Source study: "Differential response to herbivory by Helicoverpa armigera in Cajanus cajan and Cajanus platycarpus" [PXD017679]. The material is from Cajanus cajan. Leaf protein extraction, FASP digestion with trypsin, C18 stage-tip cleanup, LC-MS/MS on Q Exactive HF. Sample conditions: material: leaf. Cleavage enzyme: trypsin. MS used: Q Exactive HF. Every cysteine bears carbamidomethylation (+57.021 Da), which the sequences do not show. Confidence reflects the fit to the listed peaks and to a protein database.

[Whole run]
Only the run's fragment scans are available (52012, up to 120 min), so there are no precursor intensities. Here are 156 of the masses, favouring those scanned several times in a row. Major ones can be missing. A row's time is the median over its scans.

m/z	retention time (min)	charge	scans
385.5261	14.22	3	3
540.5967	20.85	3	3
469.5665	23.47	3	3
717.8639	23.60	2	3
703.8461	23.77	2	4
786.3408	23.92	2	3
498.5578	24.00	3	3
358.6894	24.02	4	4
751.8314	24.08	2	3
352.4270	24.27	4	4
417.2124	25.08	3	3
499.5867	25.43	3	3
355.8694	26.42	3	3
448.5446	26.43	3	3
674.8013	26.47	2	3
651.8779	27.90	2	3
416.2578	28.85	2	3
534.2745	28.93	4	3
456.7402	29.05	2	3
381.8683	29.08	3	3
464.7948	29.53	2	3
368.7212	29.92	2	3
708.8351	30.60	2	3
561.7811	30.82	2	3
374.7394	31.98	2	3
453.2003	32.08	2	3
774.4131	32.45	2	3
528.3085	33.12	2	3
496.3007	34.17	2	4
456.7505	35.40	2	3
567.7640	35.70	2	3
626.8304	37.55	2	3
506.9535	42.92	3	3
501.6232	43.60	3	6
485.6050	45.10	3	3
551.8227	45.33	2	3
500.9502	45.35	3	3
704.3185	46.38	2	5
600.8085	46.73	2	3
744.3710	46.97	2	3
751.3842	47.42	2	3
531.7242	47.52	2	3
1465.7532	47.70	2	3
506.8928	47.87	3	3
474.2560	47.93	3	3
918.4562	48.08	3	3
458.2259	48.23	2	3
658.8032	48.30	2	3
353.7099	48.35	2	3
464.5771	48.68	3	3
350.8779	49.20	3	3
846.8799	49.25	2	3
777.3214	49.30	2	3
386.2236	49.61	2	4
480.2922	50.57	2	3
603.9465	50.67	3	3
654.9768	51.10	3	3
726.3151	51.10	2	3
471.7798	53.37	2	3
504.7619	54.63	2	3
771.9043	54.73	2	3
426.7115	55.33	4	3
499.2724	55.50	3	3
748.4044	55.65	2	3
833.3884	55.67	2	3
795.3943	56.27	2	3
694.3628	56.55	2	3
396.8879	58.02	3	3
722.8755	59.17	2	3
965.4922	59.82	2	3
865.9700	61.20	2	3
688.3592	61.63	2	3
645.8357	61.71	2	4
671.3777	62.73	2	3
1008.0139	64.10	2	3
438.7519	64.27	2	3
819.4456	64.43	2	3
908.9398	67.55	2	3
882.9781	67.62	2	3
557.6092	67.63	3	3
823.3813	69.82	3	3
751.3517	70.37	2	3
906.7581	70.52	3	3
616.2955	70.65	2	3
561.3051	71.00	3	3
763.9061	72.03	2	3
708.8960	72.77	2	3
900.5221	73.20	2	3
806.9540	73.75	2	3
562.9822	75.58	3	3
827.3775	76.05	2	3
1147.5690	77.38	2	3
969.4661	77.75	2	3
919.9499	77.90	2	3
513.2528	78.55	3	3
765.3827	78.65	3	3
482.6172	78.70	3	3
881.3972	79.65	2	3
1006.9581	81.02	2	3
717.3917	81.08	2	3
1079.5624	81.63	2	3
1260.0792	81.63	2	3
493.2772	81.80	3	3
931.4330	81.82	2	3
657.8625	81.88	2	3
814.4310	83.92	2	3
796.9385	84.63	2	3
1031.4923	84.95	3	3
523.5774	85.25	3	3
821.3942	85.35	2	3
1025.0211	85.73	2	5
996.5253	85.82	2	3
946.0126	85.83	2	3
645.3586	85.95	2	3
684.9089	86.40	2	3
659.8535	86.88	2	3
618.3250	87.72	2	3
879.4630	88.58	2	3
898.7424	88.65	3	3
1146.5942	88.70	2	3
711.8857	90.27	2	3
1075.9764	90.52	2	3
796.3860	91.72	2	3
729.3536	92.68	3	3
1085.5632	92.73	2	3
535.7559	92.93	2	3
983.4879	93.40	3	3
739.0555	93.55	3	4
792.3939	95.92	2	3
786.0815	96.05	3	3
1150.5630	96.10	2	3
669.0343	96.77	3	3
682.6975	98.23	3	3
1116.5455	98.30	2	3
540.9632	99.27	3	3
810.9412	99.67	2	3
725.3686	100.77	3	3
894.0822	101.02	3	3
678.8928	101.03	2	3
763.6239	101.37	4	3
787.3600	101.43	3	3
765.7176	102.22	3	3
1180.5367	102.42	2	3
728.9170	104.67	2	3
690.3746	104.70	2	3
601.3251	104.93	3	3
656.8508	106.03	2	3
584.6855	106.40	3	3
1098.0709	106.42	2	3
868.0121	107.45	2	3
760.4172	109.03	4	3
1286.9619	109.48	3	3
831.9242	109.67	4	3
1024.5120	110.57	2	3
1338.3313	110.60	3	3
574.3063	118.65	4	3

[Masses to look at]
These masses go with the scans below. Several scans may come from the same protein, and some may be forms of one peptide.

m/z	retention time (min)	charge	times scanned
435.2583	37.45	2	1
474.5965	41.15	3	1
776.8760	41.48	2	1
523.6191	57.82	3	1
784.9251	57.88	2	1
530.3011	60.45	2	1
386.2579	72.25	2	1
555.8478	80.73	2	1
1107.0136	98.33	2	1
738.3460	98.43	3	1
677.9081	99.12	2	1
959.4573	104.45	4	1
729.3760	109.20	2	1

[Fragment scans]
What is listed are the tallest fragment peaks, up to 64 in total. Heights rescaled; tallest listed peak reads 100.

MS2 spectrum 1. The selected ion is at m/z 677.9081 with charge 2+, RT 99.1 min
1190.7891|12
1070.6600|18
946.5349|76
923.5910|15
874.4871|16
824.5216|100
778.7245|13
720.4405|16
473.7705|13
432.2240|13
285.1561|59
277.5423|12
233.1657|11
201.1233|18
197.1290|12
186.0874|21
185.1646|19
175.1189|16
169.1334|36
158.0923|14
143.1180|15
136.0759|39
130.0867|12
Interpreted peaks: y(8) at 824.5216 | y(9) at 923.5910 | y(10) at 1070.6600 | b(2) at 186.0874 | b(3) at 285.1561 | b(4) at 432.2240 | y(1)-NH3 at 130.0867 | a(2) at 158.0923 | int VP-CO at 169.1334 | int VP at 197.1290 | int LS at 201.1233
Match: NAVFVPGPLLSLK
ID confidence: strong
Protein: Rho GDP-dissociation inhibitor 1 (KK1_016963, A0A151T5X2)

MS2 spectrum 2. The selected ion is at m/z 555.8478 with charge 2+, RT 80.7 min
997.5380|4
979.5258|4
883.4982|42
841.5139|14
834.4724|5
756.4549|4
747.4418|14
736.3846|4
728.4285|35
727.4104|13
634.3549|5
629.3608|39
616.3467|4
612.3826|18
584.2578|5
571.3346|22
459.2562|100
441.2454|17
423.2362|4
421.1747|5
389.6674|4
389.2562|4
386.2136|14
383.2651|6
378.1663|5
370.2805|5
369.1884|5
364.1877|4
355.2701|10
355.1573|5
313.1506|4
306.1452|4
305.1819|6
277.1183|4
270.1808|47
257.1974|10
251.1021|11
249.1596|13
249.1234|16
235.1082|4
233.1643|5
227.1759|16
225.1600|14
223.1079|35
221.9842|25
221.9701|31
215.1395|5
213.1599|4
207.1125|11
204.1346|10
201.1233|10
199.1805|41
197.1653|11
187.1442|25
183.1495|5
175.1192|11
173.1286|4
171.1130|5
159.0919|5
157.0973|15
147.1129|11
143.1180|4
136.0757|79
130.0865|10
Interpreted peaks: y(1) at 147.1129 | y(2) at 204.1346 | y(3) at 305.1819 | y(5) at 459.2562 | y(7) at 629.3608 | y(8) at 728.4285 | y(9) at 841.5139 | b(2) at 157.0973 | b(3) at 270.1808 | b(4) at 383.2651 | y(1)-NH3 at 130.0865 | y(5)-H2O at 441.2454 | a(4) at 355.2701 | int PGTG at 313.1506
Match: GVLLVGLPGTGK
ID confidence: very strong
Protein: AAA+ ATPase domain-containing protein (KK1_033145, A0A151RS87)
Likely interfering peptide: IIGVDLLPNR, 2+, precursor 555.34. Ions: y(1) at 175.1192 | b(2) at 227.1759 | y(3) at 386.2136 | y(5) at 612.3826 | y(6) at 727.4104 | y(8) at 883.4982

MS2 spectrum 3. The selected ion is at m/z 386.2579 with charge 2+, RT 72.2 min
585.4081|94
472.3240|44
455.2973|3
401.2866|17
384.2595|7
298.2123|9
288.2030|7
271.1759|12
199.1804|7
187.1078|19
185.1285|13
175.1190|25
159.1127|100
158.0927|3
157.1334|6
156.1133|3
Interpreted peaks: y(1) at 175.1190 | y(2) at 288.2030 | y(3) at 401.2866 | y(4) at 472.3240 | y(5) at 585.4081 | b(2) at 187.1078 | y(1)-NH3 at 158.0927 | y(2)-NH3 at 271.1759 | y(3)-NH3 at 384.2595 | y(4)-NH3 at 455.2973 | a(2) at 159.1127 | int LA-CO at 157.1334 | int LA at 185.1285 | int LAL at 298.2123
Match: SVLALIR
ID confidence: very strong
Protein: Proteasome inhibitor (KK1_015282, A0A151SYP0)

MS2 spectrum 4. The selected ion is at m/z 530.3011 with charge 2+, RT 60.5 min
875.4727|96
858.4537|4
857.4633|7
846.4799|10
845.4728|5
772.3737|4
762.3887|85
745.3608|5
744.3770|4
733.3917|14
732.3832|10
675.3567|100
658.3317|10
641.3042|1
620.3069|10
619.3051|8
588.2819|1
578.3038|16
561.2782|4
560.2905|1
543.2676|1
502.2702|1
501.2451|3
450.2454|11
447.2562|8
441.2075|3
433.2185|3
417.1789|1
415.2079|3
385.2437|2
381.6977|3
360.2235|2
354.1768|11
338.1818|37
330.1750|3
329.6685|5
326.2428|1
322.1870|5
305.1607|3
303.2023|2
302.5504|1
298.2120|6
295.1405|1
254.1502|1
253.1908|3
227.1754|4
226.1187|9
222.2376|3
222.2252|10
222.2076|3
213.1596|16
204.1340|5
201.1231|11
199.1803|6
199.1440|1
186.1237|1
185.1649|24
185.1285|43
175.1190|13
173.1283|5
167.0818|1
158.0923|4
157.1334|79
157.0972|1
Interpreted peaks: y(1) at 175.1190 | y(2) at 322.1870 | y(3) at 450.2454 | y(4) at 578.3038 | y(5) at 675.3567 | y(5)²⁺ at 338.1818 | y(6) at 762.3887 | y(6)²⁺ at 381.6977 | y(7) at 875.4727 | b(2) at 185.1285 | b(3) at 298.2120 | b(4) at 385.2437 | y(1)-NH3 at 158.0923 | y(2)-NH3 at 305.1607 | y(3)-NH3 at 433.2185 | y(4)-H2O at 560.2905 | y(4)-NH3 at 561.2782 | y(5)-NH3 at 658.3317 | y(5)-NH3²⁺ at 329.6685 | y(6)-H2O at 744.3770 | y(6)-NH3 at 745.3608 | y(7)-H2O at 857.4633 | y(7)-NH3 at 858.4537 | a(2) at 157.1334 | int LS-CO at 173.1283 | int IL-CO at 199.1803 | int LS at 201.1231 | int PQ at 226.1187 | int IL at 227.1754 | int PQQ at 354.1768 | int SPQQ at 441.2075 | int PQQF at 501.2451
Match: AILSPQQFR
ID confidence: very strong
Protein: Peptide-methionine (R)-S-oxide reductase (KK1_029860, A0A151S101)

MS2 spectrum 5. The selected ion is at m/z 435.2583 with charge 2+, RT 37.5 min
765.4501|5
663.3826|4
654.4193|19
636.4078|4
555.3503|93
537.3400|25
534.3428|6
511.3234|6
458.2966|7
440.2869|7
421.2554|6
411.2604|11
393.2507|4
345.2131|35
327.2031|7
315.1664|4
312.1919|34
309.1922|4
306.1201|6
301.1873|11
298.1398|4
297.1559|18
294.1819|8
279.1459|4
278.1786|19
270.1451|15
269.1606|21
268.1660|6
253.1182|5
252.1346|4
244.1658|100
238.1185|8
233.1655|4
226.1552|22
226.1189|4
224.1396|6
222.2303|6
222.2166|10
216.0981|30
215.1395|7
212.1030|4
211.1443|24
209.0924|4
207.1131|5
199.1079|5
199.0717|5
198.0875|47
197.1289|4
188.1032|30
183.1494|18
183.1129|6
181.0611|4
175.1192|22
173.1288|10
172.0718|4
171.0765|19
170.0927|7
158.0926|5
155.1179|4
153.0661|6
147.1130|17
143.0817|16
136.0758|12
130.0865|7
Interpreted peaks: y(1) at 147.1130 | y(2) at 244.1658 | y(3) at 345.2131 | y(4) at 458.2966 | y(5) at 555.3503 | y(5)²⁺ at 278.1786 | y(6) at 654.4193 | b(2) at 216.0981 | b(3) at 315.1664 | y(1)-NH3 at 130.0865 | y(2)-H2O at 226.1552 | y(3)-H2O at 327.2031 | y(4)-H2O at 440.2869 | y(5)-H2O at 537.3400 | y(6)-H2O at 636.4078 | b(2)-H2O at 198.0875 | b(2)-NH3 at 199.0717 | b(3)-H2O at 297.1559 | b(3)-NH3 at 298.1398 | a(2) at 188.1032 | int PL-CO at 183.1494 | int VP at 197.1289 | int TP at 199.1079 | int PL at 211.1443 | int LT at 215.1395 | int PLT-H2O at 294.1819 | int PLT at 312.1919 | int TVPL at 411.2604
Match: NTVPLTPK
ID confidence: very strong
Protein: ATP-dependent 6-phosphofructokinase (PFK, A0A151SHN4)

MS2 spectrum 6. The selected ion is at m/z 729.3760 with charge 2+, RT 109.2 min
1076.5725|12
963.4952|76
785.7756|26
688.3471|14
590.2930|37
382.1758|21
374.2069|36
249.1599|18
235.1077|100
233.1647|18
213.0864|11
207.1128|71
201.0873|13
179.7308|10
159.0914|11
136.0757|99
Interpreted peaks: y(4) at 590.2930 | y(7) at 963.4952 | y(8) at 1076.5725 | b(2) at 235.1077 | b(3) at 382.1758 | a(2) at 207.1128 | int IPY at 374.2069 | int PYLWQ at 688.3471 | imm(Y) at 136.0757 | imm(W) at 159.0914
Match: SFFIPYLWQEK
ID confidence: strong
Protein: Mannosyltransferase (KK1_026798, A0A151S9D0)

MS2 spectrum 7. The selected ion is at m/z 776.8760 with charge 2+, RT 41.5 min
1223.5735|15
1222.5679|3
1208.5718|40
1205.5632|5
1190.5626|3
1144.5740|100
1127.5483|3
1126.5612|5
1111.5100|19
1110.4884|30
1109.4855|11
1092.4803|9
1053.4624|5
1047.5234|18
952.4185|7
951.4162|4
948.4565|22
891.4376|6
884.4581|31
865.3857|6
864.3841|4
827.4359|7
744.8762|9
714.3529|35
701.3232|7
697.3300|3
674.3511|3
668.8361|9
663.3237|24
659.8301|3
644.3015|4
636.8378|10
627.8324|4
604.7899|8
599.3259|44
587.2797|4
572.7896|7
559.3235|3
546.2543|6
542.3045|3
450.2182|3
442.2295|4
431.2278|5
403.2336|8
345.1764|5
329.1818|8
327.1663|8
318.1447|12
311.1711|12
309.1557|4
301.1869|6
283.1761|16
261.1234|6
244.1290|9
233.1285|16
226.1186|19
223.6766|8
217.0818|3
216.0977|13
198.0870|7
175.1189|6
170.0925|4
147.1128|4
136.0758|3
Interpreted peaks: y(1) at 147.1128 | y(4) at 450.2182 | y(5) at 587.2797 | y(6) at 644.3015 | y(7) at 701.3232 | y(8) at 864.3841 | y(9) at 951.4162 | y(11) at 1109.4855 | y(12) at 1222.5679 | b(3) at 216.0977 | b(4) at 329.1818 | b(3)-H2O at 198.0870 | b(4)-H2O at 311.1711 | a(4) at 301.1869 | imm(Y) at 136.0758 | y(8) isotope at 865.3857 | y(9) isotope at 952.4185 | y(11) isotope at 1110.4884 | y(12) isotope at 1223.5735
Match: GGTILGTSYGGHDTSK via the M+2 peak
ID confidence: strong
Protein: ATP-dependent 6-phosphofructokinase (PFK, A0A151SHN4)

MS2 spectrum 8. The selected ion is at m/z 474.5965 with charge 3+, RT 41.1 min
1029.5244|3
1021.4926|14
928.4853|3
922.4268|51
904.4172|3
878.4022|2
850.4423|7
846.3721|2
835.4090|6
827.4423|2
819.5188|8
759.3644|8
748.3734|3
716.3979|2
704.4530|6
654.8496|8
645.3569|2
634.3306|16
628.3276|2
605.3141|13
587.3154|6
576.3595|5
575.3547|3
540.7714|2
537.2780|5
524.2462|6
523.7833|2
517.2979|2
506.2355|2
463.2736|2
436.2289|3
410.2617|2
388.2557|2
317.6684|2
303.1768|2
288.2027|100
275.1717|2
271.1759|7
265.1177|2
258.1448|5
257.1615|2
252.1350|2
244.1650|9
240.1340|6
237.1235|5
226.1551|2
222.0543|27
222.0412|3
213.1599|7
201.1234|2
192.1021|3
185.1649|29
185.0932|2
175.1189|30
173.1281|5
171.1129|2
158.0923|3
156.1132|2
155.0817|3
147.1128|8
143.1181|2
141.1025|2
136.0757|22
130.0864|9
Interpreted peaks: y(1) at 175.1189 | y(2) at 288.2027 | y(5) at 587.3154 | y(9)²⁺ at 523.7833 | y(10)²⁺ at 605.3141 | y(11)²⁺ at 654.8496 | b(2) at 213.1599 | y(1)-NH3 at 158.0923 | y(2)-NH3 at 271.1759 | y(4)-NH3²⁺ at 237.1235 | y(7)-NH3 at 827.4423 | y(8)-NH3 at 928.4853 | y(9)-NH3 at 1029.5244 | a(2) at 185.1649 | int PS at 185.0932 | int YT at 265.1177 | imm(Y) at 136.0757
Match: IVYTTTRPSDIR
ID confidence: very strong
Protein: AAA+ ATPase domain-containing protein (KK1_033145, A0A151RS87)

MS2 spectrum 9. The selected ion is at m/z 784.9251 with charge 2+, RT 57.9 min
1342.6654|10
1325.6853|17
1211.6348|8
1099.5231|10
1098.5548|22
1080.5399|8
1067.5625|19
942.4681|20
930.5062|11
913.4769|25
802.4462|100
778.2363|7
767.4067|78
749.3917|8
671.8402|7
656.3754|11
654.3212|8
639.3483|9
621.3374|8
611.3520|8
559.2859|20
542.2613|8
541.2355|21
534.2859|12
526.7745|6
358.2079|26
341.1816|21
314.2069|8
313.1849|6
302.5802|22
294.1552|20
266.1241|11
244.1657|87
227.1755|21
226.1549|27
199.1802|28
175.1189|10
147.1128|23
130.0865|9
Interpreted peaks: y(1) at 147.1128 | y(2) at 244.1657 | y(3) at 358.2079 | y(7) at 802.4462 | y(8) at 930.5062 | y(9) at 1067.5625 | y(9)²⁺ at 534.2859 | y(12) at 1342.6654 | y(12)²⁺ at 671.8402 | b(2) at 227.1755 | b(3) at 314.2069 | b(6) at 639.3483 | b(7) at 767.4067 | b(10) at 1098.5548 | b(11) at 1211.6348 | b(12) at 1325.6853 | y(1)-NH3 at 130.0865 | y(2)-H2O at 226.1549 | y(3)-NH3 at 341.1816 | y(8)-NH3 at 913.4769 | b(6)-H2O at 621.3374 | b(7)-H2O at 749.3917 | b(10)-H2O at 1080.5399 | a(2) at 199.1802 | a(6) at 611.3520 | int HQ at 266.1241 | int PSFLN at 559.2859
Match: LLSSTHQPSFLNPK
ID confidence: very strong
Protein: ATP-dependent 6-phosphofructokinase (PFK, A0A151SHN4)

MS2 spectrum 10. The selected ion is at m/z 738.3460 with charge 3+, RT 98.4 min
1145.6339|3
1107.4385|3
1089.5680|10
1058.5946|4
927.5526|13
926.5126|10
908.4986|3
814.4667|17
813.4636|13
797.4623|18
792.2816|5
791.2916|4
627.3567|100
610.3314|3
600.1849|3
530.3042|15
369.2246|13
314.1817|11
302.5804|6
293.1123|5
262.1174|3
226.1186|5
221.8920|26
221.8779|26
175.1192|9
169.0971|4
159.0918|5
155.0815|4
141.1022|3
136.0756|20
Interpreted peaks: y(1) at 175.1192 | y(5) at 530.3042 | y(6) at 627.3567 | y(6)²⁺ at 314.1817 | y(8) at 797.4623 | y(9) at 926.5126 | y(10) at 1089.5680 | b(2) at 262.1174 | y(6)-NH3 at 610.3314 | y(9)-H2O at 908.4986 | b(7)-H2O at 791.2916 | b(7)-NH3 at 792.2816 | b(10)-NH3 at 1107.4385 | int PA-CO at 141.1022 | int PG at 155.0815 | int PA at 169.0971 | int PGA at 226.1186 | int YE at 293.1123 | imm(Y) at 136.0756 | imm(W) at 159.0918
Match: FNSGCGWPAFYEGLPGAINR
ID confidence: strong
Protein: Peptide-methionine (R)-S-oxide reductase (KK1_029860, A0A151S101)

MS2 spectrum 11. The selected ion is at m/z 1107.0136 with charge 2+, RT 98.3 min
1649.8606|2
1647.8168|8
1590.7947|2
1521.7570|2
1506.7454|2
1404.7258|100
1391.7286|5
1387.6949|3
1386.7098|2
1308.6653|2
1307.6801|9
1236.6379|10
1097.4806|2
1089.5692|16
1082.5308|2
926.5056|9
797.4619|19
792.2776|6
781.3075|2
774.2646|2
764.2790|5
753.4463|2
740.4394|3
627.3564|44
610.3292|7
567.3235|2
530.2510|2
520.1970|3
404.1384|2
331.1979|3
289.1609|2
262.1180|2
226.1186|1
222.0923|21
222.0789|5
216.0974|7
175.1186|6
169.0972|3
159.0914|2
The same neutral mass as scan 10, in a different charge state and at about the same time. Recurring here: that scan's b(2), y(1), y(6), y(8), y(9) and y(10).
Interpreted peaks: y(1) at 175.1186 | y(2) at 289.1609 | y(6) at 627.3564 | y(7) at 740.4394 | y(8) at 797.4619 | y(9) at 926.5056 | y(10) at 1089.5692 | y(11) at 1236.6379 | y(12) at 1307.6801 | y(13) at 1404.7258 | y(14) at 1590.7947 | y(15) at 1647.8168 | b(2) at 262.1180 | y(6)-NH3 at 610.3292 | y(13)-H2O at 1386.7098 | y(13)-NH3 at 1387.6949 | b(7)-NH3 at 792.2776 | int PA at 169.0972 | int PGA at 226.1186 | int CGW at 404.1384 | imm(W) at 159.0914
Match: FNSGCGWPAFYEGLPGAINR
ID confidence: very strong
Protein: Peptide-methionine (R)-S-oxide reductase (KK1_029860, A0A151S101)

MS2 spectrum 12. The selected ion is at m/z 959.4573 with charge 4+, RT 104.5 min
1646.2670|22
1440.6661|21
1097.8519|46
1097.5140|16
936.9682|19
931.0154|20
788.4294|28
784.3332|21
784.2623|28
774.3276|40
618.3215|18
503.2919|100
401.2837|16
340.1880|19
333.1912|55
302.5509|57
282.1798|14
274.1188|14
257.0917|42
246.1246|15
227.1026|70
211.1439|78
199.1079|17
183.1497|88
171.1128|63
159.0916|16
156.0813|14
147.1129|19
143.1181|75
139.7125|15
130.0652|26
Interpreted peaks: none
Match: unidentified

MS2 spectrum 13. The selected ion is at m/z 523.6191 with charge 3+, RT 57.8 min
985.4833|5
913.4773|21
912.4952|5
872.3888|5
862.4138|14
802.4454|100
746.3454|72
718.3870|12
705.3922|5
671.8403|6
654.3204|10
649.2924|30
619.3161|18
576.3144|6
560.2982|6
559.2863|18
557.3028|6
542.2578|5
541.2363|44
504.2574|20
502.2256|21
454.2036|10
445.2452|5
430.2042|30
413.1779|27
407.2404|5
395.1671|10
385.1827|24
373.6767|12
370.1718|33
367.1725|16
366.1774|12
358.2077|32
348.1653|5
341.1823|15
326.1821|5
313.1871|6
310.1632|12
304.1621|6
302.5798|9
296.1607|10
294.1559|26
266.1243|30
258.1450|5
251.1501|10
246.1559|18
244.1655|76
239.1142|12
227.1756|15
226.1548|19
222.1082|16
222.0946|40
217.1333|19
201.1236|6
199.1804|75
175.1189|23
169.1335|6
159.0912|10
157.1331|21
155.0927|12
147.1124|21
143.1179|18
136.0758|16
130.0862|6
Same neutral mass as scan 9, in a different charge state and at about the same time. Shared peaks include scan 9's b(2), y(1), y(2), y(3), y(7) and y(12)²⁺.
Interpreted peaks: y(1) at 147.1124 | y(2) at 244.1655 | y(3) at 358.2077 | y(6) at 705.3922 | y(7) at 802.4454 | y(12)²⁺ at 671.8403 | b(2) at 227.1756 | y(1)-NH3 at 130.0862 | y(2)-H2O at 226.1548 | y(3)-NH3 at 341.1823 | y(8)-H2O at 912.4952 | y(8)-NH3 at 913.4773 | y(11)-H2O²⁺ at 619.3161 | a(2) at 199.1804 | int THQ at 367.1725 | int SSTH at 413.1779 | int PSFL at 445.2452 | int STHQ at 454.2036 | int PSFLN at 559.2863
Match: LLSSTHQPSFLNPK
ID confidence: strong
Protein: ATP-dependent 6-phosphofructokinase (PFK, A0A151SHN4)

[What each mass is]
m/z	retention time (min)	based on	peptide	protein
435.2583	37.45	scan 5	NTVPLTPK	PFK
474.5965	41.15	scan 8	IVYTTTRPSDIR	AAA+ ATPase domain-containing protein (A0A151RS87)
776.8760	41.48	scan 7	GGTILGTSYGGHDTSK via the M+2 peak	PFK
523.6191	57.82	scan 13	LLSSTHQPSFLNPK	PFK
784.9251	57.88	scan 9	LLSSTHQPSFLNPK	PFK
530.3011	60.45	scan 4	AILSPQQFR	Peptide-methionine (R)-S-oxide reductase (A0A151S101)
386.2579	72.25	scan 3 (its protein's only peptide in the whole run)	SVLALIR	Proteasome inhibitor (A0A151SYP0) (rests on one peptide)
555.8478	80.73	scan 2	GVLLVGLPGTGK	AAA+ ATPase domain-containing protein (A0A151RS87)
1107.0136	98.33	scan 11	FNSGCGWPAFYEGLPGAINR	Peptide-methionine (R)-S-oxide reductase (A0A151S101)
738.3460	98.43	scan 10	FNSGCGWPAFYEGLPGAINR	Peptide-methionine (R)-S-oxide reductase (A0A151S101)
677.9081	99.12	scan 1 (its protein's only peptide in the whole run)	NAVFVPGPLLSLK	Rho GDP-dissociation inhibitor 1 (A0A151T5X2) (rests on one peptide)
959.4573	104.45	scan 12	unassigned	-
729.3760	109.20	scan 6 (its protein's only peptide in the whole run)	SFFIPYLWQEK	Mannosyltransferase (A0A151S9D0) (rests on one peptide)

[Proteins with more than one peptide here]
- Scans 2 and 8: 2 peptides of AAA+ ATPase domain-containing protein (KK1_033145, A0A151RS87). These scans cover residues 231-242 and 356-367 of its 798 residues.
- Scans 4, 10 and 11: 2 peptides of Peptide-methionine (R)-S-oxide reductase (KK1_029860, A0A151S101). These scans cover residues 84-92 and 132-151 of its 203 residues.
- Scans 5, 7, 9 and 13: 3 peptides of ATP-dependent 6-phosphofructokinase (PFK, A0A151SHN4). These scans cover residues 181-188, 197-212 and 484-497 of its 519 residues.